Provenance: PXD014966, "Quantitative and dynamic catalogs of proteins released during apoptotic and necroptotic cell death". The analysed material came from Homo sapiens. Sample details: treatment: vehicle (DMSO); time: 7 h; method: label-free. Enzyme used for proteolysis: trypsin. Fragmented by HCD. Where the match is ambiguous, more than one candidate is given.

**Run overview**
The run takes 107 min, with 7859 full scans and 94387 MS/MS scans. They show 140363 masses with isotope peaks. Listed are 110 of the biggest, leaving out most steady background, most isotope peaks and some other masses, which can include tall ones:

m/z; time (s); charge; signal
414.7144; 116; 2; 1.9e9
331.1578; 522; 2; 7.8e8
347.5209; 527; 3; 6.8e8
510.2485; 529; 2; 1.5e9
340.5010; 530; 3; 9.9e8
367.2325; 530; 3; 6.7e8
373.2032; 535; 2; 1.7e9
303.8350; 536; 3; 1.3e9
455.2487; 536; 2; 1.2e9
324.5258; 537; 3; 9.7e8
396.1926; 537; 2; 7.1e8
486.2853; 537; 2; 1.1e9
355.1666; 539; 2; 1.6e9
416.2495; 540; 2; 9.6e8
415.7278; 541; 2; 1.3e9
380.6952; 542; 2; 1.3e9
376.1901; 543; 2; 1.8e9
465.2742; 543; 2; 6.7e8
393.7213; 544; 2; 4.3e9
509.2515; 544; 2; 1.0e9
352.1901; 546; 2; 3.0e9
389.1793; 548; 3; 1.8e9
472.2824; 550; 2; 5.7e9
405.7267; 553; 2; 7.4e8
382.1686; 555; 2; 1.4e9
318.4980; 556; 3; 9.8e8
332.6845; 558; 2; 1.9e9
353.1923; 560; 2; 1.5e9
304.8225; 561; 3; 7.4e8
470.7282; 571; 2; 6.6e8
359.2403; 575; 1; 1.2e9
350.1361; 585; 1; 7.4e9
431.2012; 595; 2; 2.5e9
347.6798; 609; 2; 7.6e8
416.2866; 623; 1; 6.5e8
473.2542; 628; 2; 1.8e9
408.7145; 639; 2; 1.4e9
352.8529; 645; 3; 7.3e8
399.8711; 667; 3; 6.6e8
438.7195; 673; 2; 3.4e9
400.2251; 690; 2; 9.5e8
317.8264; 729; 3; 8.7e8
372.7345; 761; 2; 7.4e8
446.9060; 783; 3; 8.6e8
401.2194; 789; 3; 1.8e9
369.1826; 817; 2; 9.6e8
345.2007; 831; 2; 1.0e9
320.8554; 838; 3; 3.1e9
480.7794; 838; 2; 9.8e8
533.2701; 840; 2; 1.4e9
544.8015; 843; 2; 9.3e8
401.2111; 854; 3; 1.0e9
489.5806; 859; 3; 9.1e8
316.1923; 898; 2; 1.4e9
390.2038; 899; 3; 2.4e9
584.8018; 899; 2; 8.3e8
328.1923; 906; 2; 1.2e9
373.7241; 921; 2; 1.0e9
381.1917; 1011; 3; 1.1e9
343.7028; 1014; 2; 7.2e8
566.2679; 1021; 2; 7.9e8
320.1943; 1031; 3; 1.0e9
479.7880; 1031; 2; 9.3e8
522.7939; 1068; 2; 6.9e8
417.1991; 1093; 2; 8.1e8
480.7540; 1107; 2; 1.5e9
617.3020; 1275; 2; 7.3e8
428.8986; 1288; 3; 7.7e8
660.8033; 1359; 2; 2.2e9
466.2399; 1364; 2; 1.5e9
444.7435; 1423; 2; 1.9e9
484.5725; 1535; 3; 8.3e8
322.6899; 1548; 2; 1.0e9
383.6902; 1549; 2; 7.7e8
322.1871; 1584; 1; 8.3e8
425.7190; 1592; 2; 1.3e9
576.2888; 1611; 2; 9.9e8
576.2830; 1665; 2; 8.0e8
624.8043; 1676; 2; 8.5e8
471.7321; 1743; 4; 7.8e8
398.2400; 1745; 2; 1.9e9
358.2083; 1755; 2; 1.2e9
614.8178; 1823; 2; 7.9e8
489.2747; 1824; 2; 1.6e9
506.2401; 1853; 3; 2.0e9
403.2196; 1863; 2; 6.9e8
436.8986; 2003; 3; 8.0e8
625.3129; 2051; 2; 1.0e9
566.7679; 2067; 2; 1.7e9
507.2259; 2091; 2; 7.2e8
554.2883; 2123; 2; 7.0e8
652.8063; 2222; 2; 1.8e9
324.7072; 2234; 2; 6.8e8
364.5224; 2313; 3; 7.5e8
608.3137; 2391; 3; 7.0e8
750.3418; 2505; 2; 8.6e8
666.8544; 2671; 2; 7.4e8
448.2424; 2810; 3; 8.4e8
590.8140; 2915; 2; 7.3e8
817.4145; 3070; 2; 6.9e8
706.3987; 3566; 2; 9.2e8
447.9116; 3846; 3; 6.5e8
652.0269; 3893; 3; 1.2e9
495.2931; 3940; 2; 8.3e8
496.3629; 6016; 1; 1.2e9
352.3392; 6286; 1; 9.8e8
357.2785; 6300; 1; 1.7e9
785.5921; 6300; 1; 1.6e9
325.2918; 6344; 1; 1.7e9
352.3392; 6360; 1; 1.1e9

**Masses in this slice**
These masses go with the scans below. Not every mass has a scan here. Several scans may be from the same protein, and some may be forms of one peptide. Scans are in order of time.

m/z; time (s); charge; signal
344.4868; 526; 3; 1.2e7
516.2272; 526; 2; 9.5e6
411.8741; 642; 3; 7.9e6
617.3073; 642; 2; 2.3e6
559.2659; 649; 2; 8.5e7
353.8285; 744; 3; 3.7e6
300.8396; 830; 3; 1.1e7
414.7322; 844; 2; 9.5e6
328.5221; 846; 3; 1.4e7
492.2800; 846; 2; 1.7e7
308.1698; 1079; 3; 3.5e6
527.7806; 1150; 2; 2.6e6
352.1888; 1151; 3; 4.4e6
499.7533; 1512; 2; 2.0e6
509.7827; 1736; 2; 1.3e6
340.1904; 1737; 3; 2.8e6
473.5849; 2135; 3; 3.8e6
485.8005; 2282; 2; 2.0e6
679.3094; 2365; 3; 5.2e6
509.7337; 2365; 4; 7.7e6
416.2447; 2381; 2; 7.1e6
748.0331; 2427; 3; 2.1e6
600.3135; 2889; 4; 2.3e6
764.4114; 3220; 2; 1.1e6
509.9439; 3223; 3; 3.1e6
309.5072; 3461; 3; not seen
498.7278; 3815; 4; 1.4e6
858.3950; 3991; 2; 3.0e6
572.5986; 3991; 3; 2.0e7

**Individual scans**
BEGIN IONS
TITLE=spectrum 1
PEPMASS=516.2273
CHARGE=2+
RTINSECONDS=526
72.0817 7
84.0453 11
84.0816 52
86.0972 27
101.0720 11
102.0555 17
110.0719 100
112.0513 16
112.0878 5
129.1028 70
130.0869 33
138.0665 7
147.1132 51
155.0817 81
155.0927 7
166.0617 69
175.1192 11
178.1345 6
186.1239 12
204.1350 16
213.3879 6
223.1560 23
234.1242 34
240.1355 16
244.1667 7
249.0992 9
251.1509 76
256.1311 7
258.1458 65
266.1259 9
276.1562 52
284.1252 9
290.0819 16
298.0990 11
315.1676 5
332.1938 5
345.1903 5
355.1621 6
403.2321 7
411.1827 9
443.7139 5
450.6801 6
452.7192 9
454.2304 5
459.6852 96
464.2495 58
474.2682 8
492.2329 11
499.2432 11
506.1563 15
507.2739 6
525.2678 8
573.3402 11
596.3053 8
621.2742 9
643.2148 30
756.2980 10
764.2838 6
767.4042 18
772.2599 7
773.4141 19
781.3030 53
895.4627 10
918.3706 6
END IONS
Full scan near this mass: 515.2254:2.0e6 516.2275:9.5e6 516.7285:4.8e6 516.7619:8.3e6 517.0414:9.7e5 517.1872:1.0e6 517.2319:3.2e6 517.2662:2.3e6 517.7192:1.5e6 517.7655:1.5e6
Peak annotations:
y1 +K	147.1132
y2 +E	276.1562
y4 +TD	492.2329
y5 +E	621.2742
y6 +C[Carbamidomethyl]	781.3030
y7 +H	918.3706
y7++	459.6852
b2 +IH	251.1509
b3 +C[Carbamidomethyl]	411.1827
b6 +ETD	756.2980
y1-H2O	129.1028
y1-NH3	130.0869
y2-H2O	258.1458
y6-NH3	764.2838
y7-H2O++	450.6801
a2	223.1560
internal-C[Carbamidomethyl]E	290.0819
internal-HC[Carbamidomethyl]	298.0990
internal-C[Carbamidomethyl]ETD	506.1563
Imm-E-H2O	84.0453
Imm-K-NH3	84.0816
Imm-L/I	86.0972
Imm-E	102.0555
Imm-H	110.0719
Top candidate: IHC[Carbamidomethyl]ETDEK (high)

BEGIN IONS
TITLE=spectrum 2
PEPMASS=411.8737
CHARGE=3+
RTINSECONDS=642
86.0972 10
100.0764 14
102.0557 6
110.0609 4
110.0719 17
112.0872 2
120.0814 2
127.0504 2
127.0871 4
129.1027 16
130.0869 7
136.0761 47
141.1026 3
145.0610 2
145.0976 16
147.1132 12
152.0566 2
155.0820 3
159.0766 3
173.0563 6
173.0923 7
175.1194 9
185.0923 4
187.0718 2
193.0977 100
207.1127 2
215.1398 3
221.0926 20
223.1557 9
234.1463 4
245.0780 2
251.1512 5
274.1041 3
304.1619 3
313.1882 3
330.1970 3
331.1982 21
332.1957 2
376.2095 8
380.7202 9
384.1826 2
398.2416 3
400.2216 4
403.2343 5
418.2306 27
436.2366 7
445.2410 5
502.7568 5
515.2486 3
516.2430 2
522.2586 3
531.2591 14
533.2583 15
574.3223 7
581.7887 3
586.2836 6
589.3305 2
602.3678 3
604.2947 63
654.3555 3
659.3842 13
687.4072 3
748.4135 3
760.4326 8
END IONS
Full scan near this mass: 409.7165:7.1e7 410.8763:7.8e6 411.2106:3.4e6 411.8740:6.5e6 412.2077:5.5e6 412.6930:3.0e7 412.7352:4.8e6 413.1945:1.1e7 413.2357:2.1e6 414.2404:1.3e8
Peak annotations:
y1 +R	175.1194
y2 +E	304.1619
y3 +V	403.2343
y5 +AK	602.3678
y6 +G	659.3842
y6++	330.1970
y7 +T	760.4326
y7++	380.7202
y8++ +E	445.2410
y9++ +D	502.7568
y11++ +TG	581.7887
b2 +AT	173.0923
y8-H2O++	436.2366
y10-H2O++	522.2586
b2-H2O	155.0820
a2	145.0976
Imm-E	102.0557
Imm-R-NH3	112.0872
Top candidate: ATGDETGAKVER (high)

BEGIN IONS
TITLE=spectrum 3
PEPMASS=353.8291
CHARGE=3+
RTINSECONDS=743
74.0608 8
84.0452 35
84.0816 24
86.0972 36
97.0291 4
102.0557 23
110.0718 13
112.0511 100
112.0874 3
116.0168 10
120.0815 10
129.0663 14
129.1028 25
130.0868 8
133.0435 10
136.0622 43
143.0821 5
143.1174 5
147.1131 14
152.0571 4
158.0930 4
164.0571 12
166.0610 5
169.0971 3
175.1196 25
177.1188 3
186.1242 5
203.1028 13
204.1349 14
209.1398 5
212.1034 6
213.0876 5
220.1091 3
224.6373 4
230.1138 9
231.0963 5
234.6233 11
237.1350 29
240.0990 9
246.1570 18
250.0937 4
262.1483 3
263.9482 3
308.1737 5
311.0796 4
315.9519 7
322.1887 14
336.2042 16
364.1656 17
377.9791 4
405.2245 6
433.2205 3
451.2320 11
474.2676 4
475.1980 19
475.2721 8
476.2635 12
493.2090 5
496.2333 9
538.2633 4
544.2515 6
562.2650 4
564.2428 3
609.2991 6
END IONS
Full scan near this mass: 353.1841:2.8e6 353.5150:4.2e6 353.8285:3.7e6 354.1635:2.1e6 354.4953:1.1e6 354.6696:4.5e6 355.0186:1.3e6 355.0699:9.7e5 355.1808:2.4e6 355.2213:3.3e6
Peak annotations:
y1 +K	147.1131
y1++	74.0608
y2 +G	204.1349
y3 +C[Carbamidomethyl]	364.1656
y4 +E	493.2090
y5 +A	564.2428
b2 +VH	237.1350
b3 +V	336.2042
b4 +C[Carbamidomethyl]	496.2333
y1-H2O	129.1028
y1-NH3	130.0868
y2-H2O	186.1242
y4-H2O	475.1980
a2	209.1398
Imm-E-H2O	84.0452
Imm-K-NH3	84.0816
Imm-E	102.0557
Imm-H	110.0718
Imm-C(cam)	133.0435
Top candidate: VHVC[Carbamidomethyl]AEC[Carbamidomethyl]GK (high)

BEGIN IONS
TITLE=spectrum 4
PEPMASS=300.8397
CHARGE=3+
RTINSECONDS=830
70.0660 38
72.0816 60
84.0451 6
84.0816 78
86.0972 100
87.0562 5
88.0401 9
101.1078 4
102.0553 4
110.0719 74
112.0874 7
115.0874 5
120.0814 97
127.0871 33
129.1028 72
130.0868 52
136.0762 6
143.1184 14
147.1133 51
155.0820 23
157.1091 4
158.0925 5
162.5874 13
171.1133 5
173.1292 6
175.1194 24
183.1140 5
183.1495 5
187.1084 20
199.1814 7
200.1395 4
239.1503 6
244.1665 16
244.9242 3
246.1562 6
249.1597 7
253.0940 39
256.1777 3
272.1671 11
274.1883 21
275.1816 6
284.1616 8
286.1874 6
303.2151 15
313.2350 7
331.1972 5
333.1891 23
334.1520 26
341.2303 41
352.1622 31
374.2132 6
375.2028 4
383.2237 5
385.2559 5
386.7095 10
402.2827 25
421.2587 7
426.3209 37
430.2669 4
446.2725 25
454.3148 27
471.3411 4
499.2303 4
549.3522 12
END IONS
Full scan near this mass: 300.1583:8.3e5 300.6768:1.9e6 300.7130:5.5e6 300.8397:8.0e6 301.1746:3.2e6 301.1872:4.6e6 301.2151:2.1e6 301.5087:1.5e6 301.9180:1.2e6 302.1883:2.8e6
Peak annotations:
y1 +K	147.1133
y2 +R	303.2151
y3 +V	402.2827
y4 +F	549.3522
y4++	275.1816
b2 +HD	253.0940
b3 +V	352.1622
b4 +F	499.2303
y1-H2O	129.1028
y1-NH3	130.0868
y2-NH3	286.1874
y3-NH3	385.2559
b3-H2O	334.1520
Imm-V	72.0816
Imm-K-NH3	84.0816
Imm-D	88.0401
Imm-K	101.1078
Imm-H	110.0719
Imm-R-NH3	112.0874
Imm-F	120.0814
Top candidate: HDVFVRK (high)

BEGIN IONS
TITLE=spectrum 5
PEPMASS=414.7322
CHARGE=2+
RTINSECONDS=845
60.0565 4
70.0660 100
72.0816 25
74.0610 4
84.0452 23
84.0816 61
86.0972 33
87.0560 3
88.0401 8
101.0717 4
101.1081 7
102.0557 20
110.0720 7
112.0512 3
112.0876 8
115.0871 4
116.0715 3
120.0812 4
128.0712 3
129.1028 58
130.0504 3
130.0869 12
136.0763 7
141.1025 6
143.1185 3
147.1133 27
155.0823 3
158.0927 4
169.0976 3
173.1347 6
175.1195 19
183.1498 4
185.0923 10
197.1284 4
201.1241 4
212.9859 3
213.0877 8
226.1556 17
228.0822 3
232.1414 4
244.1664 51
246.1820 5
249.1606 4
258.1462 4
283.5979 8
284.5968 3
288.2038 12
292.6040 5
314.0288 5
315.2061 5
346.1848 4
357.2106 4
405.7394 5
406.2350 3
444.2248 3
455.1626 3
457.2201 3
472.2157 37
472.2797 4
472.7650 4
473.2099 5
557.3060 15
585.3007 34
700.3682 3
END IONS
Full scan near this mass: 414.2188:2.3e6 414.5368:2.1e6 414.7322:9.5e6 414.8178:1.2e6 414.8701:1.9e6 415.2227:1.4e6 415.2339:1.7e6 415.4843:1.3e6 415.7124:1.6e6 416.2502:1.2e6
Peak annotations:
y1 +K	147.1133
y2 +P	244.1664
b4	472.2157
b5 +L	585.3007
y1-H2O	129.1028
y1-NH3	130.0869
y2-H2O	226.1556
a5	557.3060
Imm-P	70.0660
Imm-E-H2O	84.0452
Imm-K-NH3	84.0816
Imm-L/I	86.0972
Imm-D	88.0401
Imm-K	101.1081
Imm-E	102.0557
Imm-R-NH3	112.0876
Top candidate: RDAELPK (medium)

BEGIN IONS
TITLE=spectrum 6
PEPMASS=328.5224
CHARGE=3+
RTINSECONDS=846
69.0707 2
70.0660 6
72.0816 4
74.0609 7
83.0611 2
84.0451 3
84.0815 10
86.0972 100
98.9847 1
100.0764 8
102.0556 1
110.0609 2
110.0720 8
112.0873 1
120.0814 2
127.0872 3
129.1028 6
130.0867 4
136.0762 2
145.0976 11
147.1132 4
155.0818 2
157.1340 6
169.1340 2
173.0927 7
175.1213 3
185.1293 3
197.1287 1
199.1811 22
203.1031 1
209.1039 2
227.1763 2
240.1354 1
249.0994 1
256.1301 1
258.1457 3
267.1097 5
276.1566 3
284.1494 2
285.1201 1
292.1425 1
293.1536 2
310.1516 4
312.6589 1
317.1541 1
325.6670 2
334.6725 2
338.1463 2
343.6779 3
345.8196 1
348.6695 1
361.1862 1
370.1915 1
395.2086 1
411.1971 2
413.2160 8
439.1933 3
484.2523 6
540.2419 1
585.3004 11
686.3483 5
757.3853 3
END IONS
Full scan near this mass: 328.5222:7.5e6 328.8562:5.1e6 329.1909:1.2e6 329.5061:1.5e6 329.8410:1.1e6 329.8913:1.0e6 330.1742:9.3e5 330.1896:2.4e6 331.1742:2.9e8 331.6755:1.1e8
Peak annotations:
y1 +K	147.1132
y1++	74.0609
y2 +E	276.1566
y3 +H	413.2160
y4 +A	484.2523
y5 +T	585.3004
y5++	293.1536
y6 +T	686.3483
y6++	343.6779
y7 +A	757.3853
b2 +LI	227.1763
y1-H2O	129.1028
y1-NH3	130.0867
y2-H2O	258.1457
y3-H2O	395.2086
y5-H2O++	284.1494
y6-H2O++	334.6725
y7-H2O++	370.1915
a2	199.1811
internal-AT-CO	145.0976
internal-AT-H2O	155.0818
internal-IA-CO	157.1340
internal-AT	173.0927
internal-IA	185.1293
internal-TT	203.1031
internal-AH	209.1039
internal-HE-H2O	249.0994
internal-HE	267.1097
internal-TAH-H2O	292.1425
internal-TAH	310.1516
internal-AHE	338.1463
internal-TTAH	411.1971
internal-TAHE	439.1933
Imm-E-H2O	84.0451
Imm-K-NH3	84.0815
Imm-L/I	86.0972
Imm-E	102.0556
Imm-H	110.0720
Top candidate: LIATTAHEK (high)

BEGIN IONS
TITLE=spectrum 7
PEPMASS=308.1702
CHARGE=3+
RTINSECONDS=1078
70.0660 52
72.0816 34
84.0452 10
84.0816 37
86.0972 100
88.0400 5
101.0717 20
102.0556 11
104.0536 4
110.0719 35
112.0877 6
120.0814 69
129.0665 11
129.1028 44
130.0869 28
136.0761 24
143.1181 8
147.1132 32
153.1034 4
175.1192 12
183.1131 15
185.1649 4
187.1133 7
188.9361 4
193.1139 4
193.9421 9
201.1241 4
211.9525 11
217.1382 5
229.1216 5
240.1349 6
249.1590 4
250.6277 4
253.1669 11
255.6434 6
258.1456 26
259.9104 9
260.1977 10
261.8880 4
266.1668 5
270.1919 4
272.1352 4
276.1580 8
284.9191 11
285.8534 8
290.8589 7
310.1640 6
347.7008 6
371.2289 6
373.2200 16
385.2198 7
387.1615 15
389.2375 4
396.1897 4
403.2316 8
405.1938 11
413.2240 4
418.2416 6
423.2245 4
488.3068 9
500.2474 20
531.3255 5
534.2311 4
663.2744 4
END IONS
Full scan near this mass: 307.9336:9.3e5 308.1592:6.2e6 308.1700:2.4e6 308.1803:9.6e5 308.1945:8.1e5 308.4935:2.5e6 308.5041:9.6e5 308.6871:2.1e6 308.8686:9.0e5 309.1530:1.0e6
Peak annotations:
y1 +K	147.1132
y2 +I	260.1977
y4 +DR	531.3255
y4++	266.1668
y5++ +Y	347.7008
b2 +ID	229.1216
y1-H2O	129.1028
y1-NH3	130.0869
a2	201.1241
internal-DRI	385.2198
Imm-K-NH3	84.0816
Imm-L/I	86.0972
Imm-D	88.0400
Imm-R-NH3	112.0877
Imm-Y	136.0761
Top candidate: IDYDRIK (low)

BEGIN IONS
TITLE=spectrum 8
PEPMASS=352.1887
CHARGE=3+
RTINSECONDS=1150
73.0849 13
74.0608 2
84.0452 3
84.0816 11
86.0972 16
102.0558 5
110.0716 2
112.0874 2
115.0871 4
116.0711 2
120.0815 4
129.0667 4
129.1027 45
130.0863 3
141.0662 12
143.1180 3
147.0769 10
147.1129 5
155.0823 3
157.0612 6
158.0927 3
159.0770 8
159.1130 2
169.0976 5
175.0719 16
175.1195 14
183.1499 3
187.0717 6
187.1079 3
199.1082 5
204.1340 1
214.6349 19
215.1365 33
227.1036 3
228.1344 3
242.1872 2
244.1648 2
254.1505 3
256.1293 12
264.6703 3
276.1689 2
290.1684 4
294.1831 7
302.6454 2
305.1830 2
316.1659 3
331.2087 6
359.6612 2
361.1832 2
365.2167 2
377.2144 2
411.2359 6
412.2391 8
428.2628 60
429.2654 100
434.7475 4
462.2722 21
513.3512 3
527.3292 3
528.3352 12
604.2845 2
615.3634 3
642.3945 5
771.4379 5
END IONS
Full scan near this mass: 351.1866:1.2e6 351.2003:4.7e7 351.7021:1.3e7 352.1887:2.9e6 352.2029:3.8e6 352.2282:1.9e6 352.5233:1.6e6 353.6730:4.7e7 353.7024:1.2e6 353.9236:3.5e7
Peak annotations:
y1 +K	147.1129
y1++	74.0608
y2 +P	244.1648
y4 +IR	513.3512
y5 +E	642.3945
y6 +E	771.4379
y7++ +P	434.7475
y7+++	290.1684
b2 +AD	187.0717
y1-H2O	129.1027
y1-NH3	130.0863
y6-H2O++	377.2144
a2	159.0770
a3	256.1293
Imm-E-H2O	84.0452
Imm-K-NH3	84.0816
Imm-L/I	86.0972
Imm-E	102.0558
Imm-R-NH3	112.0874
Top candidate: ADPEEIRPK (fairly high)

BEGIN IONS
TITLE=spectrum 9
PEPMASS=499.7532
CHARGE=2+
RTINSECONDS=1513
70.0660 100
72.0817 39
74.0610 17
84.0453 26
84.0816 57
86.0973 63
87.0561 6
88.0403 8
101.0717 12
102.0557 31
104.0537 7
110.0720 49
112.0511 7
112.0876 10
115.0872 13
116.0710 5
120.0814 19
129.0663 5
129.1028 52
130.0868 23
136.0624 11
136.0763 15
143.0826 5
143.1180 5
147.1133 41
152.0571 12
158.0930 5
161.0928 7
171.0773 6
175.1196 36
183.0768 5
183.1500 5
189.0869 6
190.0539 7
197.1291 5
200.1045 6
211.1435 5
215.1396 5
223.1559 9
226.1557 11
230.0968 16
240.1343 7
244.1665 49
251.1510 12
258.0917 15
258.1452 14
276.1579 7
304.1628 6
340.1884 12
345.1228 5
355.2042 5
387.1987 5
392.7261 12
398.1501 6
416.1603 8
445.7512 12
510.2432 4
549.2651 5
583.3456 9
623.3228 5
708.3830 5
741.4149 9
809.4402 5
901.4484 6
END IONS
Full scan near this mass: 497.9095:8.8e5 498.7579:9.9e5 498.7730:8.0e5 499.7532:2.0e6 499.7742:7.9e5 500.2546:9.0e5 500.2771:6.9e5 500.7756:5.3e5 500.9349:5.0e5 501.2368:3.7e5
Peak annotations:
y1 +K	147.1133
y2 +P	244.1665
y5 +PLE	583.3456
y7 +SA	741.4149
y8 +C[Carbamidomethyl]	901.4484
b2 +PC[Carbamidomethyl]	258.0917
b3 +S	345.1228
b4 +A	416.1603
y1-H2O	129.1028
y1-NH3	130.0868
y2-H2O	226.1557
b4-H2O	398.1501
a2	230.0968
internal-PLE	340.1884
Imm-P	70.0660
Imm-E-H2O	84.0453
Imm-K-NH3	84.0816
Imm-L/I	86.0973
Imm-E	102.0557
Top candidate: PC[Carbamidomethyl]SAPLEPK (high)

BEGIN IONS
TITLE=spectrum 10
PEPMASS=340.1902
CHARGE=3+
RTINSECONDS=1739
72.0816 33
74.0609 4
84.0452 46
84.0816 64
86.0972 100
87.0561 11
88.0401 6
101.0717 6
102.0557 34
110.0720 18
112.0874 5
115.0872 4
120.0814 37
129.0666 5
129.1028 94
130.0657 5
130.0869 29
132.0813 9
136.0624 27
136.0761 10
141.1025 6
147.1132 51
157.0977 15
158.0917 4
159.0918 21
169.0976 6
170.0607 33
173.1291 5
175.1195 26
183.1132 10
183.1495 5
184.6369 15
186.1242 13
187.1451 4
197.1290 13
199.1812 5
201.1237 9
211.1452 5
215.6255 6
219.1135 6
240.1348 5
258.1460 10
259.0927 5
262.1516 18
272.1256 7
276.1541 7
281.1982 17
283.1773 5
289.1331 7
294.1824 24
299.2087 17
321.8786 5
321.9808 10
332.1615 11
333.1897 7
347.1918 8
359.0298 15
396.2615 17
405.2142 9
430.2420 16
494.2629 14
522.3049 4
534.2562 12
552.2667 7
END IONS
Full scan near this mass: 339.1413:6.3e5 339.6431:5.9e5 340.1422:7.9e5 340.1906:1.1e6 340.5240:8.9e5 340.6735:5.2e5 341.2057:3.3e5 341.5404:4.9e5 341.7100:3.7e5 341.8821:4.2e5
Peak annotations:
y1 +K	147.1132
y1++	74.0609
y2 +F	294.1824
y4 +EE	552.2667
b2 +GK	186.1242
b3 +L	299.2087
b4 +P	396.2615
y1-H2O	129.1028
y1-NH3	130.0869
y3-H2O	405.2142
y4-H2O	534.2562
b2-NH3	169.0976
b3-H2O	281.1982
b3-H2O++	141.1025
Imm-E-H2O	84.0452
Imm-K-NH3	84.0816
Imm-L/I	86.0972
Imm-E	102.0557
Imm-F	120.0814
Top candidate: GKLPAEEFK (high)

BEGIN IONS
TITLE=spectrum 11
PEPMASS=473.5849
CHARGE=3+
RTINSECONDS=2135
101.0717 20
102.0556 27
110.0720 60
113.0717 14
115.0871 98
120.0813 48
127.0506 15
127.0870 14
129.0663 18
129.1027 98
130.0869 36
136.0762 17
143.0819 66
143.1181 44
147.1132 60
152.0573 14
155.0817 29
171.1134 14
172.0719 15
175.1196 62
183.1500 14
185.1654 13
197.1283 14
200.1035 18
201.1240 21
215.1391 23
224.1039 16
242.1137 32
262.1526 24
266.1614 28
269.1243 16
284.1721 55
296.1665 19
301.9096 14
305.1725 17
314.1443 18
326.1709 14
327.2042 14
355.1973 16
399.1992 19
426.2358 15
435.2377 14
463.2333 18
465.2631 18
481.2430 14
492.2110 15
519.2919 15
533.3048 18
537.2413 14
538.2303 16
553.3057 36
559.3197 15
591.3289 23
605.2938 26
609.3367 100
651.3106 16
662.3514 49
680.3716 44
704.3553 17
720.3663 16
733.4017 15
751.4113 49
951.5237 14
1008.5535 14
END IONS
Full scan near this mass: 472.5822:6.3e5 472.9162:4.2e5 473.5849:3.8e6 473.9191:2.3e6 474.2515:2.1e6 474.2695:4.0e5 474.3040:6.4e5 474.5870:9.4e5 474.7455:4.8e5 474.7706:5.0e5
Peak annotations:
y1 +K	147.1132
y2 +H	284.1721
y3 +D	399.1992
y5 +PI	609.3367
y5++	305.1725
y6 +A	680.3716
y7 +A	751.4113
y9 +SL	951.5237
y10 +G	1008.5535
y11++ +P	553.3057
b2 +AA	143.0819
b3 +G	200.1035
b4 +N	314.1443
y1-H2O	129.1027
y1-NH3	130.0869
y2-H2O	266.1614
y5-H2O	591.3289
y5-H2O++	296.1665
y7-H2O	733.4017
b7-H2O	537.2413
b7-NH3	538.2303
b8-NH3	651.3106
a2	115.0871
internal-AG-CO	101.0717
internal-PG-CO	127.0870
internal-AG	129.0663
internal-PG	155.0817
internal-GN	172.0719
internal-SL	201.1240
internal-PGS-H2O	224.1039
internal-PGS	242.1137
internal-GNP	269.1243
internal-PID	326.1709
internal-PGSL	355.1973
internal-PGSLA	426.2358
internal-PIDH	463.2333
Imm-H	110.0720
Top candidate: AAGNPGSLAAPIDHK (high)

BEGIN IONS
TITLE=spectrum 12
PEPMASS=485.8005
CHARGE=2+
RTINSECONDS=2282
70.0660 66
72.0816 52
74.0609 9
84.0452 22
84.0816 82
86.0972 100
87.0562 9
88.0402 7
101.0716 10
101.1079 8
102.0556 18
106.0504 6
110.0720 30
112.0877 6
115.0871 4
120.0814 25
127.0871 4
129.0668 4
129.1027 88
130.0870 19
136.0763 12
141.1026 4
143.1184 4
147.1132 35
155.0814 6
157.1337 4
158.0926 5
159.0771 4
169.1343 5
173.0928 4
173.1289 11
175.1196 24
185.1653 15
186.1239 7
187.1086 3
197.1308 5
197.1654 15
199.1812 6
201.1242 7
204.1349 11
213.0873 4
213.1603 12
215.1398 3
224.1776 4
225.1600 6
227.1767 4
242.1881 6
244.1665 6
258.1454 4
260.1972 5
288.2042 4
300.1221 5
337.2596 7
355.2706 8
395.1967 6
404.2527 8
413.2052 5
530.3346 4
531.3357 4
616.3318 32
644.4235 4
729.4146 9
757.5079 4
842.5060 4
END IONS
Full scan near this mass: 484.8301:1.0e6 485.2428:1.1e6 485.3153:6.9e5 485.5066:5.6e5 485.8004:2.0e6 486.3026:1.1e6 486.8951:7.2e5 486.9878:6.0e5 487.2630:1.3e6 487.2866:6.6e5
Peak annotations:
y1 +K	147.1132
y2 +G	204.1349
y4 +SI	404.2527
y6 +PD	616.3318
y7 +I	729.4146
y8 +L	842.5060
b2 +KL	242.1881
b3 +I	355.2706
y1-H2O	129.1027
y1-NH3	130.0870
y2-H2O	186.1239
y2-NH3	187.1086
b2-H2O	224.1776
b2-NH3	225.1600
b3-H2O	337.2596
a1	101.1079
internal-SIG	258.1454
internal-PDS	300.1221
internal-IPDS	413.2052
Imm-P	70.0660
Imm-K-NH3	84.0816
Imm-L/I	86.0972
Imm-D	88.0402
Top candidate: KLIPDSIGK (high)

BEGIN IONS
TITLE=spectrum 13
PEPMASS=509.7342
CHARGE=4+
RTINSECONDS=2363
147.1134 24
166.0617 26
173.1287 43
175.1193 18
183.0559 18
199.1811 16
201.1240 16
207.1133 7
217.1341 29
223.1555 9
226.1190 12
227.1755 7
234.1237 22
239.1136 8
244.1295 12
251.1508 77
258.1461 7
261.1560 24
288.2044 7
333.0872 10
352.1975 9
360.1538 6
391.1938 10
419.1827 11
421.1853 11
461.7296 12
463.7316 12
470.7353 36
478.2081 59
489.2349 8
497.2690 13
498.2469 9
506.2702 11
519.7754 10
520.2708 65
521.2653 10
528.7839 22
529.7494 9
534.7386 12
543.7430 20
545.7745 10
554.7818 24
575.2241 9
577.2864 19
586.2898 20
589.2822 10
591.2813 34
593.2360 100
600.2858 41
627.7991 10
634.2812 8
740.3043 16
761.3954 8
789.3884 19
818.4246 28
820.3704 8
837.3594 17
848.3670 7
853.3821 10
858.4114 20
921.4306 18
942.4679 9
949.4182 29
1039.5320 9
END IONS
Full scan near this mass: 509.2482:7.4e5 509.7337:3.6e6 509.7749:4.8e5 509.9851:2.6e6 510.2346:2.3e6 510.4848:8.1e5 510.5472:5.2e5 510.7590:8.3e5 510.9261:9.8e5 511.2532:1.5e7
Peak annotations:
y1 +K	147.1134
y2 +N	261.1560
y3 +C[Carbamidomethyl]	421.1853
y4 +G	478.2081
y5 +D	593.2360
y6 +F	740.3043
y7 +P	837.3594
y7++	419.1827
b2 +IH	251.1508
b3 +T	352.1975
b8++	470.7353
b9 +V	1039.5320
b9++	520.2708
b10++ +C[Carbamidomethyl]	600.2858
y2-NH3	244.1295
y5-H2O	575.2241
b8-H2O++	461.7296
b10-H2O++	591.2813
a2	223.1555
internal-HT	239.1136
internal-DGC[Carbamidomethyl]	333.0872
internal-PFD	360.1538
Top candidate: IHTGDRPYVC[Carbamidomethyl]PFDGC[Carbamidomethyl]NK (high)

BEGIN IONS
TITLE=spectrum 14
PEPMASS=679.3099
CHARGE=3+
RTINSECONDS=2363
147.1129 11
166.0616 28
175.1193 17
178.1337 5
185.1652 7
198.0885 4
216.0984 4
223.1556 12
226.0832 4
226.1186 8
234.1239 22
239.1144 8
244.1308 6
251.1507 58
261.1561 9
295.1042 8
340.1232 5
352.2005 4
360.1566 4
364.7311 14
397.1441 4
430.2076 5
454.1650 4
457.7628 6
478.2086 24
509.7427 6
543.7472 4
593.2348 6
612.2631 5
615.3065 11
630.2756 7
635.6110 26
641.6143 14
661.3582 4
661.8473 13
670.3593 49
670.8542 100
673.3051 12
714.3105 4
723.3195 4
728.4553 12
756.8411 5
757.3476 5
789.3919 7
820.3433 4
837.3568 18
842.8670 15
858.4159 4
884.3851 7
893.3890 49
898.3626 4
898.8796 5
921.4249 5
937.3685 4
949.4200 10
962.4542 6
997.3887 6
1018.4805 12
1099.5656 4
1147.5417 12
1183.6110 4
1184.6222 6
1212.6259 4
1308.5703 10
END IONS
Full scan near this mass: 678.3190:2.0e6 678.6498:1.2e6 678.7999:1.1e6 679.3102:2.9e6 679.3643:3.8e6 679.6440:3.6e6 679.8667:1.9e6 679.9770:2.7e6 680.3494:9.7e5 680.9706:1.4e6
Same neutral mass as scan 13, at another charge and at about the same time. Shared peaks include that scan's b2, b3, y1, y2, y4, y5 and y7.
Peak annotations:
y1 +K	147.1129
y2 +N	261.1561
y4 +GC[Carbamidomethyl]	478.2086
y5 +D	593.2348
y7 +PF	837.3568
y8 +C[Carbamidomethyl]	997.3887
y12++	756.8411
y14++ +GD	842.8670
y15++ +T	893.3890
y16+++ +H	641.6143
b2 +IH	251.1507
b3 +T	352.2005
y2-NH3	244.1308
y15-H2O++	884.3851
a2	223.1556
precursor-H2O+++	673.3051
internal-PFD	360.1566
internal-TGDR	430.2076
y12++ isotope	757.3476
Top candidate: IHTGDRPYVC[Carbamidomethyl]PFDGC[Carbamidomethyl]NK (high)

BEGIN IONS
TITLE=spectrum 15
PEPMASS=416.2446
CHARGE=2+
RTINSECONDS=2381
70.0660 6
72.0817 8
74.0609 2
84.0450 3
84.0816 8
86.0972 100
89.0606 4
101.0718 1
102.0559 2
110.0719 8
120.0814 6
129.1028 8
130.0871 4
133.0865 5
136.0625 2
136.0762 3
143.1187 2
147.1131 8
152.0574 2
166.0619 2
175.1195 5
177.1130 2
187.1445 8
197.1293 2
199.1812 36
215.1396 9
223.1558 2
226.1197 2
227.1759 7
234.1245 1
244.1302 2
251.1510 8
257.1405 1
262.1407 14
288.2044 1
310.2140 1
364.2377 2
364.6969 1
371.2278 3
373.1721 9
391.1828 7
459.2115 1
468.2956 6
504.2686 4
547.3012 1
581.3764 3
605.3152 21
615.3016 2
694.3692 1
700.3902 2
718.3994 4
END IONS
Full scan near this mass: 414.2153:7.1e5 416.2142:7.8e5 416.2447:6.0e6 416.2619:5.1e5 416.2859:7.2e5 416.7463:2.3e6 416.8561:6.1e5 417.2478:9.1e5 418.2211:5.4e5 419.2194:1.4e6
Peak annotations:
y1 +K	147.1131
y2 +D	262.1407
y3 +E	391.1828
y4 +L	504.2686
y5 +T	605.3152
y6 +L	718.3994
b2 +LL	227.1759
y1-H2O	129.1028
y1-NH3	130.0871
y2-H2O	244.1302
y3-H2O	373.1721
y6-H2O	700.3902
b3-H2O	310.2140
a2	199.1812
internal-LT-CO	187.1445
internal-LT-H2O	197.1293
internal-LT	215.1396
internal-TLED	459.2115
Imm-T	74.0609
Imm-E-H2O	84.0450
Imm-K-NH3	84.0816
Imm-L/I	86.0972
Imm-E	102.0559
Top candidate: LLTLEDK (high)

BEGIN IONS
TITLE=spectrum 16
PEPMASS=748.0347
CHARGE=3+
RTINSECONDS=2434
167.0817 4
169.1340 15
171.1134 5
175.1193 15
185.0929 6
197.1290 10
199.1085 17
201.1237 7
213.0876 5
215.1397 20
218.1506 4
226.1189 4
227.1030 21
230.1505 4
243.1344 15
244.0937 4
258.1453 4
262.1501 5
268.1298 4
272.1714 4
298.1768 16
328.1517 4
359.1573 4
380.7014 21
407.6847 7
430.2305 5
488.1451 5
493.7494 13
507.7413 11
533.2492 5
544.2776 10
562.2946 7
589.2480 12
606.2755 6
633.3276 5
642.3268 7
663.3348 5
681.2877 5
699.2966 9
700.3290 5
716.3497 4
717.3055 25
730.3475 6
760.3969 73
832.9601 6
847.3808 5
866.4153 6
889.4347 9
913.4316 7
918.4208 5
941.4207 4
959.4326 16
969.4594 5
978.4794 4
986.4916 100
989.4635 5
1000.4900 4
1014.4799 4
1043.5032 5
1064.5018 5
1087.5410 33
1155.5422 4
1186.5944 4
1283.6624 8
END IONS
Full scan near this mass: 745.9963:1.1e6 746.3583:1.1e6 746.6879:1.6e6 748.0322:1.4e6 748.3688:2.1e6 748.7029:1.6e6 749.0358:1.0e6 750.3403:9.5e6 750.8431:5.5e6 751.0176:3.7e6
Peak annotations:
y1 +R	175.1193
y5	562.2946
y7 +PT	760.3969
y7++	380.7014
y8 +E	889.4347
y9 +P	986.4916
y9++	493.7494
y10 +T	1087.5410
y10++	544.2776
y12 +PV	1283.6624
y19++	1000.4900
b2 +LE	243.1344
b7	716.3497
b9 +DQ	959.4326
y9-NH3	969.4594
y12-H2O++	633.3276
b9-H2O	941.4207
a2	215.1397
internal-PS-H2O	167.0817
internal-PV-CO	169.1340
internal-TP-CO	171.1134
internal-PS	185.0929
internal-PV	197.1290
internal-TP	199.1085
internal-VT	201.1237
internal-QP	226.1189
internal-EP	227.1030
internal-DQ	244.0937
internal-PVT	298.1768
internal-TPE	328.1517
internal-PSTSTD	589.2480
Top candidate: LEPSTSTDQPVTPEPTSQATR (high)

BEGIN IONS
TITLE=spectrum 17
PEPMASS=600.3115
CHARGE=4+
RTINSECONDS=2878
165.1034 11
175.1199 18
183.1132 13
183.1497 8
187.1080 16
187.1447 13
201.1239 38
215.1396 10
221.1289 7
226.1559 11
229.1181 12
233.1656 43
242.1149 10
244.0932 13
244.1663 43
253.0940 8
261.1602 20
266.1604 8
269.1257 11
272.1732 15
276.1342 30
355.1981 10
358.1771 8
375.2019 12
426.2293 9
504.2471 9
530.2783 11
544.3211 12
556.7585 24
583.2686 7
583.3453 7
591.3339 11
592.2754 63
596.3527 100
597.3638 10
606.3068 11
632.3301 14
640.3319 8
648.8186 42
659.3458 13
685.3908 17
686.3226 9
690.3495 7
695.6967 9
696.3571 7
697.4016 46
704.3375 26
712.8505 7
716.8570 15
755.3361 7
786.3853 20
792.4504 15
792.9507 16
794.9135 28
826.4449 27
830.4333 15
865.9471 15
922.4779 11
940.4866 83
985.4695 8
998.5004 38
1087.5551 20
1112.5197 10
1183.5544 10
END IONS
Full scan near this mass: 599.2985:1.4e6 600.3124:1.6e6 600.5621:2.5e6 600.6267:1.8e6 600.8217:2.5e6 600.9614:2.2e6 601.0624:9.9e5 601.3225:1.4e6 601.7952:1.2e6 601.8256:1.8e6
Peak annotations:
y2 +PK	244.1663
y3++ +E	187.1080
y5 +PL	583.3453
y9	998.5004
y11++ +HK	632.3301
y14++ +PID	794.9135
y14+++	530.2783
y15++ +A	830.4333
y16++ +A	865.9471
y20+++	695.6967
y2-H2O	226.1559
y3-H2O	355.1981
Top candidate: AAGNPGSLAAPIDHKPC[Carbamidomethyl]SAPLEPK (fairly high)
Likely co-fragmented peptide: EVFQIASNDHDAAINR/3 at m/z 600.62, with y1 175.1199, b2 229.1181, b4 504.2471, y5 544.3211, y6 659.3458, y11 1183.5544

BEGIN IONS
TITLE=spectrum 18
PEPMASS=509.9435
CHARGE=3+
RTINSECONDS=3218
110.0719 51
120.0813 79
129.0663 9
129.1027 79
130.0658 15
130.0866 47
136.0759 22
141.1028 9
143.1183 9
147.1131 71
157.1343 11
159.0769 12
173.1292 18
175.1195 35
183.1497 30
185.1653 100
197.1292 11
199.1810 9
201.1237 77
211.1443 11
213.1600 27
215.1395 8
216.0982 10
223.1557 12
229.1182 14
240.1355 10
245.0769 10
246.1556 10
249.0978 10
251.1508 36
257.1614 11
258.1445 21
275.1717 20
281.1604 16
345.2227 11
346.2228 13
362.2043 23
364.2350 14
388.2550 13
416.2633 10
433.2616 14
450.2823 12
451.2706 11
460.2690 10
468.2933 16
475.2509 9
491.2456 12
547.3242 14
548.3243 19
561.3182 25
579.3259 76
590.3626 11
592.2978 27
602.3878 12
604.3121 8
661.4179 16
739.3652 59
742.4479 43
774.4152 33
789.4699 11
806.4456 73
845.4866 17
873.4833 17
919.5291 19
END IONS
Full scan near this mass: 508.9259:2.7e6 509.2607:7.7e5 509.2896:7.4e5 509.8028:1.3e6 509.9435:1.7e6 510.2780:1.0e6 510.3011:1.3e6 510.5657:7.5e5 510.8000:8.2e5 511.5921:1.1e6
Peak annotations:
y1 +K	147.1131
y2 +Q	275.1717
y3 +S	362.2043
y4 +E	491.2456
y5 +T	592.2978
y6 +F	739.3652
y8++ +PL	475.2509
b2 +HL	251.1508
b3 +L	364.2350
b4 +S	451.2706
b5 +Q	579.3259
b7 +PL	789.4699
y1-H2O	129.1027
y1-NH3	130.0866
y2-H2O	257.1614
y2-NH3	258.1445
b3-H2O	346.2228
b4-H2O	433.2616
b5-H2O	561.3182
b5-H2O++	281.1604
a2	223.1557
internal-LS-CO	173.1292
internal-PL-CO	183.1497
internal-LS	201.1237
internal-PL	211.1443
internal-SQ	216.0982
Imm-H	110.0719
Imm-F	120.0813
Top candidate: HLLSQPLFTESQK (high)

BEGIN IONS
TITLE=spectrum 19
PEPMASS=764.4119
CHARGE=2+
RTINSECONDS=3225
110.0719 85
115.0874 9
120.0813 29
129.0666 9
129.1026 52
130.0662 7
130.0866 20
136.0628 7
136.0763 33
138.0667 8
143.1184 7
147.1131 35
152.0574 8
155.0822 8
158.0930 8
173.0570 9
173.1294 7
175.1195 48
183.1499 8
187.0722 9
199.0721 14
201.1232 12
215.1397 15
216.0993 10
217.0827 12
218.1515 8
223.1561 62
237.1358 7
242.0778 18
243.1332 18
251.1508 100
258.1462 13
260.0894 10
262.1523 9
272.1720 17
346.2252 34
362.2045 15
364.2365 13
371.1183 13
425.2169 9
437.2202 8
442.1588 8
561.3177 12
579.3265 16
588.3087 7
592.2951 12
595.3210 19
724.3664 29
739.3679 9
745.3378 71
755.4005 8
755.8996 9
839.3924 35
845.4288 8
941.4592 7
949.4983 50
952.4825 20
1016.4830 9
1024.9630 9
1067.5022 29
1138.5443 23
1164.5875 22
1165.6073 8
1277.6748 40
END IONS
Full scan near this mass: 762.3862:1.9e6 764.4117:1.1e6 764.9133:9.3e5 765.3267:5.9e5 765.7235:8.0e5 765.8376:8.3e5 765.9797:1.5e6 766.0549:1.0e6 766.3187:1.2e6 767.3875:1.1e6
The same neutral mass as scan 18, at another charge and at about the same time. The peaks in common include scan 18's b2, b3, b5, y1, y3, y5 and y6.
Peak annotations:
y1 +K	147.1131
y3 +SQ	362.2045
y5 +TE	592.2951
y6 +F	739.3679
y8 +PL	949.4983
y10 +SQ	1164.5875
y11 +L	1277.6748
b2 +HL	251.1508
b3 +L	364.2365
b5 +SQ	579.3265
y1-H2O	129.1026
y1-NH3	130.0866
y2-NH3	258.1462
b3-H2O	346.2252
b5-H2O	561.3177
a2	223.1561
precursor-NH3++	755.8996
internal-LS-CO	173.1294
internal-ES-H2O	199.0721
internal-LS	201.1232
internal-SQ	216.0993
internal-ES	217.0827
Imm-H	110.0719
Imm-F	120.0813
Top candidate: HLLSQPLFTESQK (high)

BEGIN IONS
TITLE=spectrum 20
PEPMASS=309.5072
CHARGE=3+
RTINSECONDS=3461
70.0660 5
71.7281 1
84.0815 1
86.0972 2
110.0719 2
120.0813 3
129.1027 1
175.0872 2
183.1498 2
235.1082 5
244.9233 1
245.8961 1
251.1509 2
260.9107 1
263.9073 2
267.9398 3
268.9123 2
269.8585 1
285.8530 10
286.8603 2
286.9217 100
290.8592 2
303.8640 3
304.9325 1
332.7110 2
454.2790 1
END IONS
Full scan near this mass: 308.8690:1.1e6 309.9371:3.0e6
Peak annotations:
y4	454.2790
y6++ +PL	332.7110
y1-H2O	129.1027
a2	235.1082
Imm-P	70.0660
Imm-K-NH3	84.0815
Imm-L/I	86.0972
Imm-H	110.0719
Imm-F	120.0813
Top candidate: DFPLHLGK (fairly high)

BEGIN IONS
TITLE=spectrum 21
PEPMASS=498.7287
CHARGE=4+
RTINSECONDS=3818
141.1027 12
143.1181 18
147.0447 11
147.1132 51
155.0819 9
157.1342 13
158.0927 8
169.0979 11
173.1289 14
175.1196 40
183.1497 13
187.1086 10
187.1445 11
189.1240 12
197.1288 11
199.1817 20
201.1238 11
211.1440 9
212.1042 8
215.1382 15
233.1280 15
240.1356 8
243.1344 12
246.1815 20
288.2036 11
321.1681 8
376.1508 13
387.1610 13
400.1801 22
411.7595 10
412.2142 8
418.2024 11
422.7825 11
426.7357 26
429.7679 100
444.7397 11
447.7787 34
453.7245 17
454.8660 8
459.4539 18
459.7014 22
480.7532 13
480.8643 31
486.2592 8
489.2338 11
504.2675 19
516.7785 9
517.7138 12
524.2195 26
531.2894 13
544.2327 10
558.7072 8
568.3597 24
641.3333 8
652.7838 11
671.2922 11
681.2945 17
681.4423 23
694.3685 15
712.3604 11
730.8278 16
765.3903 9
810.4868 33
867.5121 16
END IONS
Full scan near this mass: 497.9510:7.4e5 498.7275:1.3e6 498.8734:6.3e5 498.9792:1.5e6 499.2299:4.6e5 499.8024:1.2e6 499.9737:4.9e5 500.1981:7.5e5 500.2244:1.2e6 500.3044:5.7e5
Peak annotations: -
Top candidate: none found

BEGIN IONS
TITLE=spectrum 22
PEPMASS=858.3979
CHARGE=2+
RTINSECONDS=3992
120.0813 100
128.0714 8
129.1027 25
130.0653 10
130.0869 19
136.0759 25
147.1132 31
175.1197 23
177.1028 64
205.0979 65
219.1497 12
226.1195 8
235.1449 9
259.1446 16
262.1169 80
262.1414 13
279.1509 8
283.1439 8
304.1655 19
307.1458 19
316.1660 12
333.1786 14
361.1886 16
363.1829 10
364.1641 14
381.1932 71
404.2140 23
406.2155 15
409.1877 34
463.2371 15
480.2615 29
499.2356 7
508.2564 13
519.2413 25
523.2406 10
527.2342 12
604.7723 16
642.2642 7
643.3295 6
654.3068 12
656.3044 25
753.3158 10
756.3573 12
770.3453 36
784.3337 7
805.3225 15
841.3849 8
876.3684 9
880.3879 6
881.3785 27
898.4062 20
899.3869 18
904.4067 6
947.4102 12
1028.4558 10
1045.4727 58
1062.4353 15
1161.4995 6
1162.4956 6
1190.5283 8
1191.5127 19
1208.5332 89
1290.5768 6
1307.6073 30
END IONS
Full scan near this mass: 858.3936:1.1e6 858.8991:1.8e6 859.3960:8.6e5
Peak annotations:
y1 +K	147.1132
y2 +D	262.1414
y3 +A	333.1786
y4 +A	404.2140
y5 +D	519.2413
y6 +H	656.3044
y7 +N	770.3453
y8 +Q	898.4062
y9 +F	1045.4727
y9++	523.2406
y10 +Y	1208.5332
y10++	604.7723
y11 +V	1307.6073
y11++	654.3068
y13++ +GF	756.3573
b2 +GF	205.0979
b3 +G	262.1169
b4 +F	409.1877
b5 +V	508.2564
y1-H2O	129.1027
y1-NH3	130.0869
y7-NH3	753.3158
y8-H2O	880.3879
y8-NH3	881.3785
y9-NH3	1028.4558
y10-H2O	1190.5283
y10-NH3	1191.5127
y11-NH3	1290.5768
a2	177.1028
a4	381.1932
a5	480.2615
internal-GFV	304.1655
internal-FQNH	527.2342
Imm-F	120.0813
Imm-Y	136.0759
Top candidate: GFGFVYFQNHDAADK (high)

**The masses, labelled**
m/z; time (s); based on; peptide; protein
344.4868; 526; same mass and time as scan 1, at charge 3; IHC[Carbamidomethyl]ETDEK; DDX24
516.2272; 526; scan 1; IHC[Carbamidomethyl]ETDEK; DDX24
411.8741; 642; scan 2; ATGDETGAKVER; RPS3A
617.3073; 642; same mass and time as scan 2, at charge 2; ATGDETGAKVER; RPS3A
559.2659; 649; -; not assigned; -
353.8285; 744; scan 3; VHVC[Carbamidomethyl]AEC[Carbamidomethyl]GK; YY1 (or a close relative)
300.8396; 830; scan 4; HDVFVRK; RPS3A
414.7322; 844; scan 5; RDAELPK (uncertain); PNKP, if the peptide is right
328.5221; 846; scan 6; LIATTAHEK; SYK
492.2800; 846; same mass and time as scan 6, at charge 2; LIATTAHEK; SYK
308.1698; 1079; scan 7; IDYDRIK (uncertain); -
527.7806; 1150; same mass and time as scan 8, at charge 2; ADPEEIRPK; SYK
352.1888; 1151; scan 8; ADPEEIRPK; SYK
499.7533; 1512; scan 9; PC[Carbamidomethyl]SAPLEPK; MDC1
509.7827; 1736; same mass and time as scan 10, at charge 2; GKLPAEEFK; PNKP
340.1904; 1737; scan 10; GKLPAEEFK; PNKP
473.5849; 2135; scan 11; AAGNPGSLAAPIDHK; MDC1
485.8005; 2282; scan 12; KLIPDSIGK; RPS3A
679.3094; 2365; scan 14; IHTGDRPYVC[Carbamidomethyl]PFDGC[Carbamidomethyl]NK; YY1
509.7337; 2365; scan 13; IHTGDRPYVC[Carbamidomethyl]PFDGC[Carbamidomethyl]NK; YY1
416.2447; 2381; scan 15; LLTLEDK; SYK
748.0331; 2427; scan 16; LEPSTSTDQPVTPEPTSQATR; MDC1
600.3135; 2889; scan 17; AAGNPGSLAAPIDHKPC[Carbamidomethyl]SAPLEPK; MDC1
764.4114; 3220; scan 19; HLLSQPLFTESQK; DDX24
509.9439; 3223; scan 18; HLLSQPLFTESQK; DDX24
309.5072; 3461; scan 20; DFPLHLGK; MDC1
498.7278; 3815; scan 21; not assigned; -
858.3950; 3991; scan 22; GFGFVYFQNHDAADK; HNRNPA0
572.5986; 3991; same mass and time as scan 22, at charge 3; GFGFVYFQNHDAADK; HNRNPA0

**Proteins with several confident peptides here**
- Scans 1, 18 and 19: 2 peptides of ATP-dependent RNA helicase DDX24 (DDX24, Q9GZR7). These scans cover residues 568-575 and 794-806 of its 859 residues.
- Scans 2, 4 and 12: 3 peptides of Small ribosomal subunit protein eS1 (RPS3A, P61247). These scans cover residues 187-195, 208-214 and 241-252 of its 264 residues.
- Scans 3, 13 and 14: 2 peptides of Transcriptional repressor protein YY1 (YY1, P25490). These scans cover residues 324-332 and 376-392 of its 414 residues. 1 of the peptides could also come from a close relative.
- Scans 6, 8 and 15: 3 peptides of Tyrosine-protein kinase SYK (SYK, P43405). These scans cover residues 157-165, 353-361 and 369-375 of its 635 residues.
- Scans 9, 11, 16, 17 and 20: 5 peptides of Mediator of DNA damage checkpoint protein 1 (MDC1, Q14676). These scans cover residues 46-53, 1414-1434 and 1726-1749 of its 2089 residues.